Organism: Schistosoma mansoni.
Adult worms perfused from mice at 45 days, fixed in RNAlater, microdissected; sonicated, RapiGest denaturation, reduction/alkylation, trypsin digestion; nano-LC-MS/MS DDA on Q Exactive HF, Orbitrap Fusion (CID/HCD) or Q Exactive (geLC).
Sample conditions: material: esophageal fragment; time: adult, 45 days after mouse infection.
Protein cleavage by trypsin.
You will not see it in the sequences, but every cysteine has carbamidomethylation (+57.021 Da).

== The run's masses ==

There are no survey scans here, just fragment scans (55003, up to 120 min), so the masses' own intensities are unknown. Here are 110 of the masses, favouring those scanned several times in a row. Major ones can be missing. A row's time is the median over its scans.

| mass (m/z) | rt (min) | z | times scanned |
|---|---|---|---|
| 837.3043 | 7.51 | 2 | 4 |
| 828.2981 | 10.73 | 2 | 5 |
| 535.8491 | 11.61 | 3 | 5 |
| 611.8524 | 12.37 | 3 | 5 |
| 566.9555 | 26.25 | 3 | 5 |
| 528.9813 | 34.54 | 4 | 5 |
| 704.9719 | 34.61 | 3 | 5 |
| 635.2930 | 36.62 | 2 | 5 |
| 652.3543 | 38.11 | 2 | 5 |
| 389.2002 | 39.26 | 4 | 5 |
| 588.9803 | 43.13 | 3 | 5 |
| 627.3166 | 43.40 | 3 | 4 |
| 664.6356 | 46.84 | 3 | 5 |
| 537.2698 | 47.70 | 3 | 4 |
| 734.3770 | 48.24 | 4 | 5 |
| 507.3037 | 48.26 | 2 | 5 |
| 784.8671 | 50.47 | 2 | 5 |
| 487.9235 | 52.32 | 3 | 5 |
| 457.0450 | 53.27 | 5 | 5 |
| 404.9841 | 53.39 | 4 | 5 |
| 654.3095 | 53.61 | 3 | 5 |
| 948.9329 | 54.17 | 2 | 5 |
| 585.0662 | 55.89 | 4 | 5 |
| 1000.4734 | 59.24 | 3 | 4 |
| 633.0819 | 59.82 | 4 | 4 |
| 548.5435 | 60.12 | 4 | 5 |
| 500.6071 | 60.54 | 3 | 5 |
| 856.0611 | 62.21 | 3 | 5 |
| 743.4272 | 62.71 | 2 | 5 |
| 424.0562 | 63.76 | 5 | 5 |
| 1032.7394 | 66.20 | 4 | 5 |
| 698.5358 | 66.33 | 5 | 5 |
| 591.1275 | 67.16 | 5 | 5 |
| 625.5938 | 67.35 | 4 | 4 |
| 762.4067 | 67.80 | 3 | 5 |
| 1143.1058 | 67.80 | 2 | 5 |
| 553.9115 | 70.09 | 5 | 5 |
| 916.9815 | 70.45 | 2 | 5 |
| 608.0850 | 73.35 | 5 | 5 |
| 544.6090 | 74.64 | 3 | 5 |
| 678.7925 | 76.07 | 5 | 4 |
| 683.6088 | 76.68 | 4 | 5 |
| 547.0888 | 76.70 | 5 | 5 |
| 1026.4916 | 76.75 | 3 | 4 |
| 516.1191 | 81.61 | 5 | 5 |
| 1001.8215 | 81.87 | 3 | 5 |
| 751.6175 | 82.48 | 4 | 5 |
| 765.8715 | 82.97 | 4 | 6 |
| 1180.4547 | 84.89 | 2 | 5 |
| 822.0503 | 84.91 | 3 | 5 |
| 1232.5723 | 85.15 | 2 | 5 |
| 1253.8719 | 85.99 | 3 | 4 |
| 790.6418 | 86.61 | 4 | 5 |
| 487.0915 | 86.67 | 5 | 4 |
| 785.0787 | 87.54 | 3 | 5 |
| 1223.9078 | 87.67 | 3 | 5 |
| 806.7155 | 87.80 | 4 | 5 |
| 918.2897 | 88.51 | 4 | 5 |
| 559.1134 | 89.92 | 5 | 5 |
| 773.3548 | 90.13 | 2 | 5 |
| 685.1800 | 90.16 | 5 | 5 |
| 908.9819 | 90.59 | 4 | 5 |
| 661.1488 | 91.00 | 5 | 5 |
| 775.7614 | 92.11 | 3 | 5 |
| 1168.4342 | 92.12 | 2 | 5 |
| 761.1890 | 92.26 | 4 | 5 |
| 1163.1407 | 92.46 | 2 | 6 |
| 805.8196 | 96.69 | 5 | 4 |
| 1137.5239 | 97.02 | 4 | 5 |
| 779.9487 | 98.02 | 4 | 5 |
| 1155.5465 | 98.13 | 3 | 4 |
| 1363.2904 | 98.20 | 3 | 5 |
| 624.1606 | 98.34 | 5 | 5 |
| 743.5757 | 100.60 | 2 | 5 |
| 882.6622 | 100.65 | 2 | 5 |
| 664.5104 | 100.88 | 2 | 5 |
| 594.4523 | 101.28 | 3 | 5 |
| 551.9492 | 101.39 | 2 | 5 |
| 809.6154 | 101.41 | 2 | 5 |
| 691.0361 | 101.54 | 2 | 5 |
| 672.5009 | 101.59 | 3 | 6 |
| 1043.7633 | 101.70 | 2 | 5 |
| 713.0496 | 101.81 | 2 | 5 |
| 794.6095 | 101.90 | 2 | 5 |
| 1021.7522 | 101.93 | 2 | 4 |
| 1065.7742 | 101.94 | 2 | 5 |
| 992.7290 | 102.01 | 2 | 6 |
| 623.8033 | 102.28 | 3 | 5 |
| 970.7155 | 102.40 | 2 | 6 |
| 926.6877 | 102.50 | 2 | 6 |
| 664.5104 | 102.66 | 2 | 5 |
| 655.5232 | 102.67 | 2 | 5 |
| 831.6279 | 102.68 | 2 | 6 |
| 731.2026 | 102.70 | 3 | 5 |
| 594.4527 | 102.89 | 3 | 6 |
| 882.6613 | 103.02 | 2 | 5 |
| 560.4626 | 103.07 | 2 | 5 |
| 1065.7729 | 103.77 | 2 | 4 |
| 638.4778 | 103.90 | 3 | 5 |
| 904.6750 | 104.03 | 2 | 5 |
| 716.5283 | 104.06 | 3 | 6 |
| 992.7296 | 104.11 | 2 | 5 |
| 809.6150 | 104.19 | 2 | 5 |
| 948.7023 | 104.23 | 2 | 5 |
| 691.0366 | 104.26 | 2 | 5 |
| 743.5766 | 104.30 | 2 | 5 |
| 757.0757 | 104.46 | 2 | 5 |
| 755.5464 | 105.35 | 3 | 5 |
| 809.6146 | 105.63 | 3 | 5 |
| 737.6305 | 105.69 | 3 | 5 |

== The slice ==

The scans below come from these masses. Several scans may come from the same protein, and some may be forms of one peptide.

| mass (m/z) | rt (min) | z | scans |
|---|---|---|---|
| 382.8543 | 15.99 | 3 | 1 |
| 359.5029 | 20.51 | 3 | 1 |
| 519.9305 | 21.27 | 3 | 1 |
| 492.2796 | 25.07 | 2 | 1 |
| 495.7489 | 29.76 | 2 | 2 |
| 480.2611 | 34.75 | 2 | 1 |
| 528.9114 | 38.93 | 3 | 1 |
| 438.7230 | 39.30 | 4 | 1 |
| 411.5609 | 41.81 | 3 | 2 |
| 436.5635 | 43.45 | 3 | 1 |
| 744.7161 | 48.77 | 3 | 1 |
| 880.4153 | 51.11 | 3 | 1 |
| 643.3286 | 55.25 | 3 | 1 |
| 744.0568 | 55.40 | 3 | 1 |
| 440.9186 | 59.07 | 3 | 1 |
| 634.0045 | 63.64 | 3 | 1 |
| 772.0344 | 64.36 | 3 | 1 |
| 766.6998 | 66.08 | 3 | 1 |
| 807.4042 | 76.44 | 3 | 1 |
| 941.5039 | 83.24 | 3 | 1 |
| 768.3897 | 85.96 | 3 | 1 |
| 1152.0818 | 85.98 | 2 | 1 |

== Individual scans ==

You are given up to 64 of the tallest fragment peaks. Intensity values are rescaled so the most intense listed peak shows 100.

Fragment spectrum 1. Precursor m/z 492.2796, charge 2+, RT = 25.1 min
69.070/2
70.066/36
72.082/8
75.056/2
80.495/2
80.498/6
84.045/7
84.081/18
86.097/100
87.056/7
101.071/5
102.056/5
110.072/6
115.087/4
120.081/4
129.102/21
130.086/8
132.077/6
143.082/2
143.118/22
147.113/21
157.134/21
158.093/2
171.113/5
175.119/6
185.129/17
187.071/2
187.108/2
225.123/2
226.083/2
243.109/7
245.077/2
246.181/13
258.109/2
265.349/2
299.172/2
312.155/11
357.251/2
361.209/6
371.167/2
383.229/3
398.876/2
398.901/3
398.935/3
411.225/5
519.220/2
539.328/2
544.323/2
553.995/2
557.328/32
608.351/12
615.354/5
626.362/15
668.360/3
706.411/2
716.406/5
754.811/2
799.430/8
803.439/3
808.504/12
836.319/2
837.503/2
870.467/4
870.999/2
Putative peptide: IANQPVDVK (confidence 0.99)
Fragment assignments: 70.066 -> immonium P, 72.082 -> immonium V, 84.045 -> immonium Q-NH3, 84.081 -> immonium K-NH3, 86.097 -> immonium L/I, 87.056 -> immonium N, 101.071 -> immonium Q, 129.102 -> y1-H2O, 130.086 -> y1-NH3, 147.113 -> y1, 157.134 -> a2, 185.129 -> b2, 243.109 -> internal NQ, 246.181 -> y2, 299.172 -> b3, 312.155 -> internal PVD, 361.209 -> y3, 411.225 -> internal PVDV, 557.328 -> y5, 668.360 -> y6-NH3, 799.430 -> y7, 870.467 -> y8

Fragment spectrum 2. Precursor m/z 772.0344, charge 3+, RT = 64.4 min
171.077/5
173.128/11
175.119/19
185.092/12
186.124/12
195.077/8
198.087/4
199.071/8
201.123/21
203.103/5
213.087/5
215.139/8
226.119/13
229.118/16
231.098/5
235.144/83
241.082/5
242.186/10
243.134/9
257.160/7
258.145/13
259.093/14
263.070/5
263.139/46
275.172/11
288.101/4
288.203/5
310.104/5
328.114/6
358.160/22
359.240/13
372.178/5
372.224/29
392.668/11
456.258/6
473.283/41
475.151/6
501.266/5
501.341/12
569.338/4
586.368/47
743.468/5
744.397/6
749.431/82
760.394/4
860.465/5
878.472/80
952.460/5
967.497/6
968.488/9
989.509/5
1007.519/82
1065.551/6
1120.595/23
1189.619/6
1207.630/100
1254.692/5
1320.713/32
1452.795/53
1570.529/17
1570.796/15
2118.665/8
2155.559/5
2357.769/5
Putative peptide: ETDM(ox)NSDGKISLEEYLNALR (confidence 0.99)
Fragment assignments: 173.128 -> internal IS-CO, 175.119 -> y1, 186.124 -> internal GK, 201.123 -> internal IS, 203.103 -> a2, 213.087 -> b2-H2O, 215.139 -> internal LE-CO, 231.098 -> b2, 241.082 -> internal EE-H2O, 242.186 -> internal KI, 243.134 -> internal LE, 259.093 -> internal EE, 263.070 -> internal DM(ox), 288.203 -> y2, 328.114 -> b3-H2O, 359.240 -> y3, 372.178 -> internal LEE, 456.258 -> y4-NH3, 473.283 -> y4, 475.151 -> b4-H2O, 569.338 -> y5-NH3, 586.368 -> y5, 749.431 -> y6, 860.465 -> y7-H2O, 878.472 -> y7, 989.509 -> y8-H2O, 1007.519 -> y8, 1120.595 -> y9, 1189.619 -> y10-H2O, 1207.630 -> y10, 1320.713 -> y11

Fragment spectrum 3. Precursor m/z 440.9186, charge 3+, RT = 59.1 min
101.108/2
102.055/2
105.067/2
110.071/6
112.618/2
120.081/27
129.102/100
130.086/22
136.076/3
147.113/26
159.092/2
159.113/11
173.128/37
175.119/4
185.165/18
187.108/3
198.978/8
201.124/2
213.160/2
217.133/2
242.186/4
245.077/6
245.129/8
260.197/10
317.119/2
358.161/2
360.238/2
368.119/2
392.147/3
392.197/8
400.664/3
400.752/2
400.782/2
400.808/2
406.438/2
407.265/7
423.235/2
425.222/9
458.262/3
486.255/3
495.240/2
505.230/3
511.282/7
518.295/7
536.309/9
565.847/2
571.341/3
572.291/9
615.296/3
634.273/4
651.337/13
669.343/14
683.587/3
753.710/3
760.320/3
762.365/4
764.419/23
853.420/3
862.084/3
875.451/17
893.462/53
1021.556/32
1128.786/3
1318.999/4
Putative peptide: VSIKELDEFLK (confidence 0.99)
Fragment assignments: 101.108 -> immonium K, 102.055 -> immonium E, 120.081 -> immonium F, 129.102 -> y1-H2O, 130.086 -> y1-NH3, 147.113 -> y1, 159.113 -> a2, 173.128 -> internal SI-CO, 187.108 -> b2, 201.124 -> internal SI, 242.186 -> y2-H2O, 245.077 -> internal DE, 260.197 -> y2, 358.161 -> internal ELD, 392.147 -> internal DEF, 407.265 -> y3, 458.262 -> internal SIKE, 486.255 -> internal KELD, 505.230 -> internal LDEF, 511.282 -> y8²⁺, 518.295 -> y4-H2O, 536.309 -> y4, 651.337 -> y5, 764.419 -> y6, 875.451 -> y7-H2O, 893.462 -> y7, 1021.556 -> y8

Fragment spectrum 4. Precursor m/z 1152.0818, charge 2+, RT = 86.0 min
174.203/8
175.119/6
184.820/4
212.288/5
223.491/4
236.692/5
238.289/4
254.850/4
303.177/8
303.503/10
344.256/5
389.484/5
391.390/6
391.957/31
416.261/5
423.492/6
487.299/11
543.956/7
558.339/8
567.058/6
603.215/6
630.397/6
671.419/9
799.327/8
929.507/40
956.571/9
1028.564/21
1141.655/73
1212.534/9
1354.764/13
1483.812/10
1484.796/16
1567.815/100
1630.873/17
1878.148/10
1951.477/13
Putative peptide: DGVSEGQFENVLVEELAAIQR (confidence 0.99)
Fragment assignments: 175.119 -> y1, 303.177 -> y2, 416.261 -> y3, 487.299 -> y4, 558.339 -> y5, 671.419 -> y6, 929.507 -> y8, 1028.564 -> y9, 1141.655 -> y10, 1354.764 -> y12, 1483.812 -> y13, 1630.873 -> y14

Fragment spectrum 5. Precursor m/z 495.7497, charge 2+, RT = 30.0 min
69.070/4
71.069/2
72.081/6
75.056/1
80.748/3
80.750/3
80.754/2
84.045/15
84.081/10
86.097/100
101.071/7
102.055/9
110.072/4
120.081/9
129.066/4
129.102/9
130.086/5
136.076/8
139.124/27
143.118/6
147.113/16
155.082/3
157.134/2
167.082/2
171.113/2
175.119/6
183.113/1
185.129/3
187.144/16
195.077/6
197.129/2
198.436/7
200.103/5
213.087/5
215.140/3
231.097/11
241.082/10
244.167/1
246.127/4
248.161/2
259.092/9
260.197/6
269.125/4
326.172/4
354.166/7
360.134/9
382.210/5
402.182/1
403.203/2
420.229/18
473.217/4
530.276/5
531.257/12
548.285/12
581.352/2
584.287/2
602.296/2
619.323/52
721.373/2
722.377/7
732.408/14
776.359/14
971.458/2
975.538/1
Putative peptide: EEIAQCLK (confidence 0.99)
Fragment assignments: 84.045 -> immonium E-H2O, 84.081 -> immonium K-NH3, 86.097 -> immonium L/I, 101.071 -> immonium Q, 102.055 -> a1, 129.102 -> y1-H2O, 130.086 -> y1-NH3, 147.113 -> y1, 157.134 -> internal IA-CO, 185.129 -> internal IA, 200.103 -> internal AQ, 231.097 -> a2, 241.082 -> b2-H2O, 259.092 -> b2, 260.197 -> y2, 354.166 -> b3-H2O, 360.134 -> internal AQC, 402.182 -> internal QCL, 403.203 -> y3-NH3, 420.229 -> y3, 473.217 -> internal IAQC, 530.276 -> y4-H2O, 531.257 -> y4-NH3, 548.285 -> y4, 602.296 -> y5-NH3, 619.323 -> y5, 732.408 -> y6

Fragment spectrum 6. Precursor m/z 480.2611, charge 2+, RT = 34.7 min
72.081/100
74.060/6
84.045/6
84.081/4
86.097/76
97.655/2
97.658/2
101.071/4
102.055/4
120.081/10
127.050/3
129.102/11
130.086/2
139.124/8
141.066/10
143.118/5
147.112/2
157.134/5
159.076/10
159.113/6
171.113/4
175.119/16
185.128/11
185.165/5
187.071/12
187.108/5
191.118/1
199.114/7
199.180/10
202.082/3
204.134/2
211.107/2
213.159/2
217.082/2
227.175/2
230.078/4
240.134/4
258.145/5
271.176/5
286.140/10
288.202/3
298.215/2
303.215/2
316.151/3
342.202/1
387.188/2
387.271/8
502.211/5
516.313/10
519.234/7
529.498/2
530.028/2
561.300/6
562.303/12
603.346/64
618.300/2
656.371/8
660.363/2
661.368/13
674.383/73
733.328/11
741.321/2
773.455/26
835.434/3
Putative peptide: ADVASEVIR (confidence 0.99)
Fragment assignments: 72.081 -> immonium V, 84.045 -> immonium E-H2O, 86.097 -> immonium L/I, 102.055 -> immonium E, 143.118 -> internal VA-CO, 159.076 -> a2, 171.113 -> internal VA, 175.119 -> y1, 185.165 -> internal VI-CO, 187.071 -> b2, 213.159 -> internal VI, 217.082 -> internal SE, 258.145 -> a3, 271.176 -> y2-NH3, 286.140 -> b3, 288.202 -> y2, 316.151 -> internal SEV, 342.202 -> internal EVI, 387.188 -> internal VASE, 387.271 -> y3, 516.313 -> y4, 603.346 -> y5, 656.371 -> y6-H2O, 674.383 -> y6, 773.455 -> y7

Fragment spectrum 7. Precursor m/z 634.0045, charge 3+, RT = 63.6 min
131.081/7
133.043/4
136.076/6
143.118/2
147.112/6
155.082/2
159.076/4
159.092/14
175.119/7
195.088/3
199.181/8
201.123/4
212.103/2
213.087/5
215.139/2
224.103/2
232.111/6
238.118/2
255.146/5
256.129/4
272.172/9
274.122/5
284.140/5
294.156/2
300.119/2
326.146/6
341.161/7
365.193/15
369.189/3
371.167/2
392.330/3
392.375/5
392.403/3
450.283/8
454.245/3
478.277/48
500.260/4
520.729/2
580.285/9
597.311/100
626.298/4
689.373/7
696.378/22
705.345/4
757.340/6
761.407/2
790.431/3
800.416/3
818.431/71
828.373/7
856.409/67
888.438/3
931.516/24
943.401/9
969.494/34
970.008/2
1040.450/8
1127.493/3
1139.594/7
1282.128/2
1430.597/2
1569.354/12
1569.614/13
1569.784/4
Putative peptide: HGVAIPWGILCVPNNPR (confidence 0.99)
Fragment assignments: 133.043 -> immonium C(cam), 159.092 -> immonium W, 175.119 -> y1, 195.088 -> b2, 212.103 -> internal PN, 255.146 -> y2-NH3, 272.172 -> y2, 274.122 -> internal LC, 284.140 -> internal PW, 294.156 -> b3, 326.146 -> internal PNN, 341.161 -> internal PWG, 365.193 -> b4, 369.189 -> y3-NH3, 450.283 -> a5, 454.245 -> internal IPWG, 478.277 -> b5, 500.260 -> y4, 580.285 -> y5-NH3, 597.311 -> y5, 696.378 -> y6, 761.407 -> b7, 790.431 -> a8, 800.416 -> b8-H2O, 818.431 -> b8, 856.409 -> y7, 931.516 -> b9, 969.494 -> y8, 1139.594 -> y10

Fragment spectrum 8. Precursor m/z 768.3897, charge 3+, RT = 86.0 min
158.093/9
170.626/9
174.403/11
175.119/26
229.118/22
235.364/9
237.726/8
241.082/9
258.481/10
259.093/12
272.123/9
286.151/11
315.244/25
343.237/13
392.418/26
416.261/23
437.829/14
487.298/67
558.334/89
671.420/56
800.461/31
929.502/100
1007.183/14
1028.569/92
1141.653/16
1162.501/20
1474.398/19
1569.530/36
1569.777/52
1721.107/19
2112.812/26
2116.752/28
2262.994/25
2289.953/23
The same neutral mass as scan 4, at another charge and at about the same time. The peaks in common include scan 4's y1, y3, y4, y5, y6, y8, y9 and y10.
Putative peptide: DGVSEGQFENVLVEELAAIQR (confidence 0.99)
Fragment assignments: 158.093 -> y1-NH3, 175.119 -> y1, 229.118 -> internal VE, 241.082 -> internal EE-H2O, 259.093 -> internal EE, 272.123 -> b3, 286.151 -> y2-NH3, 416.261 -> y3, 487.298 -> y4, 558.334 -> y5, 671.420 -> y6, 800.461 -> y7, 929.502 -> y8, 1028.569 -> y9, 1141.653 -> y10, 1162.501 -> b11

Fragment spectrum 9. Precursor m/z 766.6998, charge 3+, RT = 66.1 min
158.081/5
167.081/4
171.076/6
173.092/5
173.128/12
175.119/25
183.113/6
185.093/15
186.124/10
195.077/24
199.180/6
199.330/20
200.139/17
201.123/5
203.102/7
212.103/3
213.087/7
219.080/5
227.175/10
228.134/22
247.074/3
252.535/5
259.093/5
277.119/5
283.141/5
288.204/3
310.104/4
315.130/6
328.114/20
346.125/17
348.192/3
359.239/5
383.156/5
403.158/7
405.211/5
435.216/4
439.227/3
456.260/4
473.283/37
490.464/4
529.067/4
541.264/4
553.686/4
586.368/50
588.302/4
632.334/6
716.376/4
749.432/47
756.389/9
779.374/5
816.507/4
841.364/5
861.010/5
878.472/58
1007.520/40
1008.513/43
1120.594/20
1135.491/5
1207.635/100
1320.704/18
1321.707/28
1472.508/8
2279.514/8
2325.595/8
Against scan 2, the neutral mass is about 16.00 Da lighter. Shared peaks include scan 2's y4, y5, y6, y7, y8, y9, y10 and y11.
Putative peptide: ETDMNSDGKISLEEYLNALR (confidence 0.99)
Fragment assignments: 173.128 -> internal IS-CO, 175.119 -> y1, 183.113 -> internal IS-H2O, 186.124 -> internal GK, 200.139 -> internal LN-CO, 201.123 -> internal IS, 203.102 -> a2, 213.087 -> b2-H2O, 219.080 -> internal DM-CO, 228.134 -> internal LN, 247.074 -> internal DM, 259.093 -> internal EE, 288.204 -> y2, 328.114 -> b3-H2O, 346.125 -> b3, 359.239 -> y3, 456.260 -> y4-NH3, 473.283 -> y4, 586.368 -> y5, 749.432 -> y6, 878.472 -> y7, 1007.520 -> y8, 1120.594 -> y9, 1207.635 -> y10, 1320.704 -> y11, 1321.707 -> y11+i

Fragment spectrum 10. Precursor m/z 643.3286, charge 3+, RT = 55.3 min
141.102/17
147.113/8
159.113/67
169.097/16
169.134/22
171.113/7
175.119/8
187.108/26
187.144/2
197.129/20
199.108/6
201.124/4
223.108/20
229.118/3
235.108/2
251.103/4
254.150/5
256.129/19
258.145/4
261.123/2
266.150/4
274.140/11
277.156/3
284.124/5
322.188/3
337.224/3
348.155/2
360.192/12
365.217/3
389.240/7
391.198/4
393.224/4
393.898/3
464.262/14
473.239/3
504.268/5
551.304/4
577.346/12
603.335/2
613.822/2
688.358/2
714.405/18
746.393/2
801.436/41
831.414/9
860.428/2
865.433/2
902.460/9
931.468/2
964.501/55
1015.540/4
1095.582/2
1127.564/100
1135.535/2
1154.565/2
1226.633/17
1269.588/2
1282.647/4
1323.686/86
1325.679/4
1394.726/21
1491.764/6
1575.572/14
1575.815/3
Putative peptide: SVSYPAPVYYSHLAAFR (confidence 0.99)
Fragment assignments: 159.113 -> a2, 169.097 -> b2-H2O, 169.134 -> internal PV-CO, 175.119 -> y1, 187.108 -> b2, 197.129 -> internal PV, 223.108 -> internal SY-CO, 251.103 -> internal SY, 256.129 -> b3-H2O, 261.123 -> internal YP, 266.150 -> internal PAP, 274.140 -> b3, 322.188 -> y2, 348.155 -> internal SYP, 360.192 -> internal PVY, 365.217 -> internal PAPV, 393.224 -> y3, 464.262 -> y4, 577.346 -> y5, 613.822 -> y10²⁺, 714.405 -> y6, 746.393 -> y13²⁺, 801.436 -> y7, 964.501 -> y8, 1127.564 -> y9, 1226.633 -> y10, 1323.686 -> y11, 1394.726 -> y12, 1491.764 -> y13

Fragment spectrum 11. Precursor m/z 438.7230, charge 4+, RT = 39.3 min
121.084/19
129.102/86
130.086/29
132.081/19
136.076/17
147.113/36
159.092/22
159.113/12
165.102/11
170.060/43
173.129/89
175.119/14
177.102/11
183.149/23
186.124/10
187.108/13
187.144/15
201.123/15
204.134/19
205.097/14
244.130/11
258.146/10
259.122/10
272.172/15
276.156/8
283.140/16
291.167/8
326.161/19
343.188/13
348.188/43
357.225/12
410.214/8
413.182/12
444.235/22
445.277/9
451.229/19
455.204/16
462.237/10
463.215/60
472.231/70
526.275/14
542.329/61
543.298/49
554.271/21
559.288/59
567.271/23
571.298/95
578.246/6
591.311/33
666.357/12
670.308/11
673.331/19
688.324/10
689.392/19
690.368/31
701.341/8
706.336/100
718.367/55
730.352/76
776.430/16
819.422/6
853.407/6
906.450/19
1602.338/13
Putative peptide: WREVFQSIDKDGSGK (confidence 0.99)
Fragment assignments: 129.102 -> y1-H2O, 130.086 -> y1-NH3, 147.113 -> y1, 159.092 -> immonium W, 173.129 -> internal SI-CO, 186.124 -> y2-H2O, 187.108 -> y2-NH3, 201.123 -> internal SI, 204.134 -> y2, 244.130 -> internal DK, 291.167 -> y3, 326.161 -> b2-NH3, 343.188 -> b2, 348.188 -> y4, 410.214 -> y8²⁺, 444.235 -> a3, 455.204 -> b3-NH3, 462.237 -> internal VFQS, 463.215 -> y5, 472.231 -> b3, 554.271 -> b4-NH3, 571.298 -> b4, 591.311 -> y6, 688.324 -> y7-H2O, 690.368 -> a5, 701.341 -> b5-NH3, 706.336 -> y7, 718.367 -> b5, 819.422 -> y8, 906.450 -> y9

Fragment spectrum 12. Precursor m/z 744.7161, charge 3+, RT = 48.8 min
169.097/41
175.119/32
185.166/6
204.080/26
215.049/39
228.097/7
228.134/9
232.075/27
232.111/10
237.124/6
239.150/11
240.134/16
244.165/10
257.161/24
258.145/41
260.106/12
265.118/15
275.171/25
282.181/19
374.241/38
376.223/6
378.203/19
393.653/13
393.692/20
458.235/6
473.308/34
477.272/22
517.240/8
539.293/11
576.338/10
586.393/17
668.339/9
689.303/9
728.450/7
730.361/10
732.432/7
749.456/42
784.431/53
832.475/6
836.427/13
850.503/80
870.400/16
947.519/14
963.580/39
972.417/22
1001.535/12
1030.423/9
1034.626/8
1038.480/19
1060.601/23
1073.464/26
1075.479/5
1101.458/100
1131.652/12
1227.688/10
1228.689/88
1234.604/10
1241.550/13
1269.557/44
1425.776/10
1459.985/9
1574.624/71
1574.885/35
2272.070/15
Putative peptide: ACSDVRPGEEPAITYIVVQK (confidence 0.99)
Fragment assignments: 204.080 -> a2, 232.075 -> b2, 257.161 -> y2-H2O, 258.145 -> y2-NH3, 275.171 -> y2, 282.181 -> internal PAI, 374.241 -> y3, 376.223 -> internal YIV, 378.203 -> internal ITY, 458.235 -> internal SDVR, 473.308 -> y4, 477.272 -> internal TYIV, 586.393 -> y5, 689.303 -> b6, 732.432 -> y6-NH3, 749.456 -> y6, 850.503 -> y7, 963.580 -> y8, 972.417 -> b9, 1034.626 -> y9, 1073.464 -> a10, 1101.458 -> b10, 1241.550 -> a12, 1269.557 -> b12

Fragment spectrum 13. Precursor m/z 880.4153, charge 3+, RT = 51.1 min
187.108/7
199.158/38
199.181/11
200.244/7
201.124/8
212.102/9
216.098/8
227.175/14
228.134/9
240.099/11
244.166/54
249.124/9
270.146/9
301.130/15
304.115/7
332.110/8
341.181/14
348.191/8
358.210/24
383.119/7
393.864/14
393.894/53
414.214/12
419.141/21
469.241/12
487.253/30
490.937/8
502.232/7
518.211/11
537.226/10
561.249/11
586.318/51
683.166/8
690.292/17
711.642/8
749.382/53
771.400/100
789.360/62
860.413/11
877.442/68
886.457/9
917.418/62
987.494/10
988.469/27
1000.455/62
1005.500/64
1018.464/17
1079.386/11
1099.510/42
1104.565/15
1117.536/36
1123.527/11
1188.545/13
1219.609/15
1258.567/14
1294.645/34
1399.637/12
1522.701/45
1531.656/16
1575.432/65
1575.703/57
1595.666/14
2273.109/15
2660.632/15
Putative peptide: YHLM(ox)EVQTVSTDDVQQYVENPK (confidence 0.99)
Fragment assignments: 187.108 -> internal VS, 201.124 -> internal TV, 212.102 -> internal NP, 228.134 -> internal VQ, 244.166 -> y2, 301.130 -> b2, 304.115 -> internal STD, 332.110 -> internal TDD, 341.181 -> y3-NH3, 358.210 -> y3, 414.214 -> b3, 419.141 -> internal STDD, 469.241 -> y4-H2O, 487.253 -> y4, 561.249 -> b4, 586.318 -> y5, 690.292 -> b5, 749.382 -> y6, 789.360 -> b6, 860.413 -> y7-NH3, 877.442 -> y7, 917.418 -> b7, 987.494 -> y8-H2O, 988.469 -> y8-NH3, 1000.455 -> b8-H2O, 1005.500 -> y8, 1018.464 -> b8, 1104.565 -> y9, 1117.536 -> b9, 1522.701 -> y13

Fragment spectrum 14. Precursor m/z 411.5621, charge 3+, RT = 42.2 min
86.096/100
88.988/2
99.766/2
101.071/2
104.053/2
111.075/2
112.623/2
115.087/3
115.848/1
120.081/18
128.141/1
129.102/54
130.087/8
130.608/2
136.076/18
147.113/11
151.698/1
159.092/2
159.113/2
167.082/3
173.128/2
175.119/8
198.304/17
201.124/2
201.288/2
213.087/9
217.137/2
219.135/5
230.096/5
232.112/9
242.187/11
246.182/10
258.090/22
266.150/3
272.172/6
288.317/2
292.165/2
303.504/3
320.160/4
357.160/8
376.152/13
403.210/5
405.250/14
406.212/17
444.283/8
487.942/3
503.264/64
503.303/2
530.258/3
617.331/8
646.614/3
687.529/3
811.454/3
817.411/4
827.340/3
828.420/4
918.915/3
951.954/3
Putative peptide: LKYPDLPCVK (confidence 0.99)
Fragment assignments: 86.096 -> immonium L/I, 129.102 -> y1-H2O, 130.087 -> y1-NH3, 136.076 -> immonium Y, 147.113 -> y1, 213.087 -> internal PD, 230.096 -> internal PC-CO, 242.187 -> b2, 246.182 -> y2, 258.090 -> internal PC, 292.165 -> internal KY, 357.160 -> internal PCV, 376.152 -> internal YPD, 405.250 -> b3, 406.212 -> y3, 503.264 -> y4, 617.331 -> b5

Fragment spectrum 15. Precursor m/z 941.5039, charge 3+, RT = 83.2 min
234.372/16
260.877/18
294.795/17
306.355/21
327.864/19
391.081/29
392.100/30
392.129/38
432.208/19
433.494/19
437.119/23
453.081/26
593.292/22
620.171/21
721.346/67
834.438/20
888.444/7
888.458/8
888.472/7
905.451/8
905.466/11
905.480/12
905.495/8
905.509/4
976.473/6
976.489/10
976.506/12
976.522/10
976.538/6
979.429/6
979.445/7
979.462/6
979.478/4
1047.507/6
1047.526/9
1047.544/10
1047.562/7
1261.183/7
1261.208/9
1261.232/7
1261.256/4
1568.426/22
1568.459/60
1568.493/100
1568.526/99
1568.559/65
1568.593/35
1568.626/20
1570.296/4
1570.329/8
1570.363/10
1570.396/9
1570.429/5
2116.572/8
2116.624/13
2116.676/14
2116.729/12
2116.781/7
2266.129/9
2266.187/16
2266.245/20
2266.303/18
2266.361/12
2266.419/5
Putative peptide: QATIKPDPLSAAAAAAANIAAALGATNSSGK (confidence 0.60)
Fragment assignments: 593.292 -> y6, 721.346 -> y8, 834.438 -> y9, 888.444 -> y10-NH3, 888.472 -> b19²⁺, 905.466 -> y10, 976.506 -> y11, 1047.544 -> y12

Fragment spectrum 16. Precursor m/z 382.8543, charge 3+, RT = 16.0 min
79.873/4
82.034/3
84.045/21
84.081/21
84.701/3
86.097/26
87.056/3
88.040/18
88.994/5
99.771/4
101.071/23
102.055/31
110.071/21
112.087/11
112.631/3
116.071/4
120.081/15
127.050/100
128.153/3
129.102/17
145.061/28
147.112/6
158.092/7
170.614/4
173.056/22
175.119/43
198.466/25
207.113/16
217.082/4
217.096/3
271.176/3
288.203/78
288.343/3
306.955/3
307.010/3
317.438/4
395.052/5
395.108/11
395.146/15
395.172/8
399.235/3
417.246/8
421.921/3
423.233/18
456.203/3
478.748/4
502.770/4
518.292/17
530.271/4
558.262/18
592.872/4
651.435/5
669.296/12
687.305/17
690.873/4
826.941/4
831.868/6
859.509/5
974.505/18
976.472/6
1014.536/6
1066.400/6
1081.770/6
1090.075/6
Putative peptide: GDEGNRTEIR (confidence 0.99)
Fragment assignments: 84.045 -> immonium E-H2O, 86.097 -> immonium L/I, 87.056 -> immonium N, 88.040 -> immonium D, 102.055 -> immonium E, 112.087 -> immonium R-NH3, 145.061 -> a2, 158.092 -> y1-NH3, 173.056 -> b2, 175.119 -> y1, 271.176 -> y2-NH3, 288.203 -> y2, 399.235 -> y3-H2O, 417.246 -> y3, 423.233 -> y7²⁺, 478.748 -> y8-H2O²⁺, 518.292 -> y4, 974.505 -> y8

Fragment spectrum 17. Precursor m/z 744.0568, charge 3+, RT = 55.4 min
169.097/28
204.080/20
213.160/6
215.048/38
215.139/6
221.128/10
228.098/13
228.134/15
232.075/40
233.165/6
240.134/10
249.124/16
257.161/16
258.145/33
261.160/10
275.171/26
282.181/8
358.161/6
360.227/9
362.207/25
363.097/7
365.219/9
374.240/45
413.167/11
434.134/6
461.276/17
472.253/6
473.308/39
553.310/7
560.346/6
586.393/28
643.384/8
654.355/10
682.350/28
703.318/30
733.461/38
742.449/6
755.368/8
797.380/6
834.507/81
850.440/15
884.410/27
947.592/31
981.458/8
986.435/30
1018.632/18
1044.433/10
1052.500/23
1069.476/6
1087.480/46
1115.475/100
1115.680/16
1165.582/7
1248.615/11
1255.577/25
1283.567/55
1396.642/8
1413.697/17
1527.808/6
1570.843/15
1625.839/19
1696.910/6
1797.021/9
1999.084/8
Putative peptide: ACSDIRPGEEPAITFIVVQK (confidence 0.99)
Fragment assignments: 169.097 -> internal PA, 204.080 -> a2, 213.160 -> internal IV, 215.139 -> internal IT, 221.128 -> internal TF-CO, 228.134 -> internal VQ, 232.075 -> b2, 233.165 -> internal FI-CO, 249.124 -> internal TF, 257.161 -> y2-H2O, 258.145 -> y2-NH3, 261.160 -> internal FI, 275.171 -> y2, 282.181 -> internal PAI, 360.227 -> internal FIV, 362.207 -> internal ITF, 363.097 -> internal CSD, 374.240 -> y3, 413.167 -> internal PGEE, 434.134 -> b4, 461.276 -> internal TFIV, 472.253 -> internal SDIR, 473.308 -> y4, 586.393 -> y5, 643.384 -> internal PAITFI, 703.318 -> b6, 733.461 -> y6, 834.507 -> y7, 947.592 -> y8, 986.435 -> b9, 1018.632 -> y9, 1087.480 -> a10, 1115.475 -> b10, 1115.680 -> y10, 1255.577 -> a12, 1283.567 -> b12, 1396.642 -> b13, 1797.021 -> y16, 1999.084 -> y18

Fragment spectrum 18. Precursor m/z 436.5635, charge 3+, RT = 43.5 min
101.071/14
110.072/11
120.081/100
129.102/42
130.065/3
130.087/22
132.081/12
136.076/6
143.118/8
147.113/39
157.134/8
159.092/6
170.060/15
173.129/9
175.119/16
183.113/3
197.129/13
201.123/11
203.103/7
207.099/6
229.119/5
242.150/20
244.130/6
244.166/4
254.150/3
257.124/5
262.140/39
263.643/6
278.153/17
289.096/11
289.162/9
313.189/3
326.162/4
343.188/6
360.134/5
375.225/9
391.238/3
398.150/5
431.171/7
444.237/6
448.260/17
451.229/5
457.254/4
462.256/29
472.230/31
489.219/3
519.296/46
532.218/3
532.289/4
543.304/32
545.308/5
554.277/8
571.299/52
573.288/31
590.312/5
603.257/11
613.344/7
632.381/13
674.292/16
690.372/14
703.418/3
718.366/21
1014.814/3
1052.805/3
Compared with scan 11, the neutral mass is about 444.19 Da lighter. Recurring here: that scan's b2, b3, b4, b5 and y1. Moved by the same mass: that scan's y7 to 262.140 (y2 here), y8 to 375.225 (y3 here), y9 to 462.256 (y4 here).
Putative peptide: WREVFQSIDK (confidence 0.99)
Fragment assignments: 101.071 -> immonium Q, 120.081 -> immonium F, 129.102 -> y1-H2O, 130.087 -> y1-NH3, 147.113 -> y1, 159.092 -> immonium W, 173.129 -> internal SI-CO, 183.113 -> internal SI-H2O, 201.123 -> internal SI, 229.119 -> internal EV, 244.130 -> y2-H2O, 262.140 -> y2, 326.162 -> b2-NH3, 343.188 -> b2, 375.225 -> y3, 444.237 -> a3, 462.256 -> y4, 472.230 -> b3, 532.289 -> internal REVF, 543.304 -> a4, 554.277 -> b4-NH3, 571.299 -> b4, 573.288 -> y5-NH3, 590.312 -> y5, 690.372 -> a5, 718.366 -> b5

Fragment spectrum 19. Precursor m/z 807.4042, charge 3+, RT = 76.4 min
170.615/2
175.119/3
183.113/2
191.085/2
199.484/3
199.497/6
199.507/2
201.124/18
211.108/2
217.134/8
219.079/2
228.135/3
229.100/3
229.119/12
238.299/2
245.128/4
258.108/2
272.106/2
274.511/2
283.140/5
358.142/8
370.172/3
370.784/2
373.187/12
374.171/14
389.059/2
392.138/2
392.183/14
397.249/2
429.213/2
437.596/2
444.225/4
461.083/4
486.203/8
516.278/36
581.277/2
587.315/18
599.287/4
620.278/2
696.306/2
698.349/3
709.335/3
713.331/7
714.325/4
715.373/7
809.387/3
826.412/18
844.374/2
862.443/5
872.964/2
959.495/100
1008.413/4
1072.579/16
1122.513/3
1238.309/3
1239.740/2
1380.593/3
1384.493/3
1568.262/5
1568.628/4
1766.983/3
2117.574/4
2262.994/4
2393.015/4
Putative peptide: EVYMPMEQLNILPFQAPNASK (confidence 0.99)
Fragment assignments: 201.124 -> a2, 211.108 -> b2-H2O, 217.134 -> internal PF-CO, 228.135 -> internal LN, 229.100 -> internal MP, 229.119 -> b2, 245.128 -> internal PF, 258.108 -> internal EQ, 283.140 -> internal APN, 358.142 -> internal PME, 370.172 -> internal PNAS, 373.187 -> internal PFQ, 374.171 -> b3-H2O, 392.183 -> b3, 444.225 -> internal PFQA, 486.203 -> internal PMEQ, 516.278 -> y5, 587.315 -> y6, 599.287 -> internal PMEQL, 620.278 -> b5, 698.349 -> y7-NH3, 713.331 -> internal PMEQLN, 715.373 -> y7, 862.443 -> y8, 959.495 -> y9, 1008.413 -> b8, 1072.579 -> y10

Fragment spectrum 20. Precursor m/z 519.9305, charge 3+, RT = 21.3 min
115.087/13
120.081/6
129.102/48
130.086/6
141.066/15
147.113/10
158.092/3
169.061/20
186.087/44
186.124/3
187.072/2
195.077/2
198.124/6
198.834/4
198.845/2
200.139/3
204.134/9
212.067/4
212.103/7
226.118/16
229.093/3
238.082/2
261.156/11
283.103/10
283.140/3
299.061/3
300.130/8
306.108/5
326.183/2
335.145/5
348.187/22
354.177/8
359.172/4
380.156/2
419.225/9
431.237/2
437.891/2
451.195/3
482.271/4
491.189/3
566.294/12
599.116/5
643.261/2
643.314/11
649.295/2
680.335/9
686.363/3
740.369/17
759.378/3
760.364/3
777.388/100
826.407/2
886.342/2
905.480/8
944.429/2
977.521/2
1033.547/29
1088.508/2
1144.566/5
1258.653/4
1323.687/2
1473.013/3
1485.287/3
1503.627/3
Putative peptide: ANNPQGAKPNFASGGK (confidence 0.99)
Fragment assignments: 120.081 -> immonium F, 129.102 -> y1-H2O, 130.086 -> y1-NH3, 147.113 -> y1, 158.092 -> a2, 169.061 -> b2-NH3, 186.087 -> b2, 186.124 -> y2-H2O, 198.124 -> internal PQ-CO, 200.139 -> internal AK, 204.134 -> y2, 212.103 -> internal NP, 226.118 -> internal PQ, 229.093 -> internal NN, 261.156 -> y3, 283.103 -> b3-NH3, 283.140 -> internal PQG, 300.130 -> b3, 348.187 -> y4, 354.177 -> internal PQGA, 359.172 -> internal PNF, 380.156 -> b4-NH3, 419.225 -> y5, 482.271 -> internal PQGAK, 566.294 -> y6, 680.335 -> y7, 759.378 -> y8-H2O, 760.364 -> y8-NH3, 777.388 -> y8, 905.480 -> y9, 1033.547 -> y11, 1144.566 -> y12-NH3, 1258.653 -> y13

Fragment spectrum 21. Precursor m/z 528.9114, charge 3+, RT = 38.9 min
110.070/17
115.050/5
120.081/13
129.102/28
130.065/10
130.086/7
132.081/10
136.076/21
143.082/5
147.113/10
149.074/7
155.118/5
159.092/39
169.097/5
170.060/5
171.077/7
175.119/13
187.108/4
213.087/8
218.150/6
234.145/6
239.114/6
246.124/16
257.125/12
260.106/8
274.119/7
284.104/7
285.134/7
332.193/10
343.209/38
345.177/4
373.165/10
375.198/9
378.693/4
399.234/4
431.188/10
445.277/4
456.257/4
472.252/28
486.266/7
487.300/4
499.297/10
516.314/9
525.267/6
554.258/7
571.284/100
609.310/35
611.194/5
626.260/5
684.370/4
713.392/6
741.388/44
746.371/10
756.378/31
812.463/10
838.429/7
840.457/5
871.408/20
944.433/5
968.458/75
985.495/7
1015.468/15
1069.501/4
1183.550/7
Putative peptide: AGSWNTPDFHEPAR (confidence 0.99)
Fragment assignments: 110.070 -> immonium H, 120.081 -> immonium F, 159.092 -> immonium W, 175.119 -> y1, 343.209 -> y3, 378.693 -> y6²⁺, 472.252 -> y4, 609.310 -> y5, 626.260 -> internal PDFHE, 756.378 -> y6, 871.408 -> y7, 968.458 -> y8, 1069.501 -> y9, 1183.550 -> y10

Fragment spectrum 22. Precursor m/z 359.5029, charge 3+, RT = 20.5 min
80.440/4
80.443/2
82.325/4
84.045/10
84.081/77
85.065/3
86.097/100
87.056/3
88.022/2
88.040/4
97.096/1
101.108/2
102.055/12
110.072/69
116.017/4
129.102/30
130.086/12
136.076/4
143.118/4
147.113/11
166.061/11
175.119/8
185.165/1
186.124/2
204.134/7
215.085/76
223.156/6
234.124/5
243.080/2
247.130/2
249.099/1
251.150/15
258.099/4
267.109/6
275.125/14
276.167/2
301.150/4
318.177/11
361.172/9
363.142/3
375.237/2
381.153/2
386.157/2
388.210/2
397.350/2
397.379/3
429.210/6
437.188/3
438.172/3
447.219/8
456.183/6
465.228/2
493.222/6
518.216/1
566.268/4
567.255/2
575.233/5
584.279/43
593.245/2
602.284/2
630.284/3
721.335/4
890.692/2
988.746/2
Putative peptide: unknown

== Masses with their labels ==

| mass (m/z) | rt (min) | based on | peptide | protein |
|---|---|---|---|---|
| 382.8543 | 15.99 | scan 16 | GDEGNRTEIR | Eukaryotic translation initiation factor 2c,putative (A0A5K4EIZ2) |
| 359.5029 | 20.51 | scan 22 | not assigned | - |
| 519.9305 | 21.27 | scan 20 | ANNPQGAKPNFASGGK | Putative alpha-actinin (G4VB07) |
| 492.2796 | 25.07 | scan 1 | IANQPVDVK | Eukaryotic translation initiation factor 2c,putative (A0A5K4EIZ2) |
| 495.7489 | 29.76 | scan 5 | EEIAQCLK | 16 kDa calcium-binding protein (Q07167) |
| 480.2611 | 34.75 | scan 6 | ADVASEVIR | Eukaryotic translation initiation factor 2c,putative (A0A5K4EIZ2) |
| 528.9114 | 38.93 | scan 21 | AGSWNTPDFHEPAR | Eukaryotic translation initiation factor 2c,putative (A0A5K4EIZ2) |
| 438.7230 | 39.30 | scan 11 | WREVFQSIDKDGSGK | 16 kDa calcium-binding protein (Q07167) |
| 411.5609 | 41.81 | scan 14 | LKYPDLPCVK | Eukaryotic translation initiation factor 2c,putative (A0A5K4EIZ2) |
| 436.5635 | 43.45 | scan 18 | WREVFQSIDK | 16 kDa calcium-binding protein (Q07167) |
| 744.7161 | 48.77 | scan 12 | ACSDVRPGEEPAITYIVVQK | a variant or close relative of Eukaryotic translation initiation factor 2c,putative (A0A5K4EIZ2) |
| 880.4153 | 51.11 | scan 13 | YHLM(ox)EVQTVSTDDVQQYVENPK | Eukaryotic translation initiation factor 2c,putative (A0A5K4EIZ2) |
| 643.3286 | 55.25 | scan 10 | SVSYPAPVYYSHLAAFR | Eukaryotic translation initiation factor 2c,putative (A0A5K4EIZ2) |
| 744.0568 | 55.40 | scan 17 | ACSDIRPGEEPAITFIVVQK | Eukaryotic translation initiation factor 2c,putative (A0A5K4EIZ2) |
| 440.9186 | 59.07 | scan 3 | VSIKELDEFLK | 16 kDa calcium-binding protein (Q07167) |
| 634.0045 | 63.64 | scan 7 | HGVAIPWGILCVPNNPR | Eukaryotic translation initiation factor 2c,putative (A0A5K4EIZ2) |
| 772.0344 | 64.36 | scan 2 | ETDM(ox)NSDGKISLEEYLNALR | 16 kDa calcium-binding protein (Q07167) |
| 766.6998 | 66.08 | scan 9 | ETDMNSDGKISLEEYLNALR | 16 kDa calcium-binding protein (Q07167) |
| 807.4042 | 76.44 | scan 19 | EVYMPMEQLNILPFQAPNASK | Eukaryotic translation initiation factor 2c,putative (A0A5K4EIZ2) |
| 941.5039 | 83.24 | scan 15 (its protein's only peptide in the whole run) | QATIKPDPLSAAAAAAANIAAALGATNSSGK (uncertain) | FIP1-like 1 protein (A0A5K4F919), if the peptide is right (rests on one peptide) |
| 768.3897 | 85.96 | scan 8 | DGVSEGQFENVLVEELAAIQR | a variant or close relative of Eukaryotic translation initiation factor 2c,putative (A0A5K4EIZ2) |
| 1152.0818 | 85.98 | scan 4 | DGVSEGQFENVLVEELAAIQR | a variant or close relative of Eukaryotic translation initiation factor 2c,putative (A0A5K4EIZ2) |

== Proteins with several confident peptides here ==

- Scans 1, 4, 6, 7, 8, 10, 12, 13, 14, 16, 17, 19 and 21: 12 peptides of Eukaryotic translation initiation factor 2c,putative (A0A5K4EIZ2) or of its close relatives.
- Scans 2, 3, 5, 9, 11 and 18: 5 peptides of 16 kDa calcium-binding protein (Q07167). These scans cover residues 25-32, 47-66 and 78-103 of its 143 residues.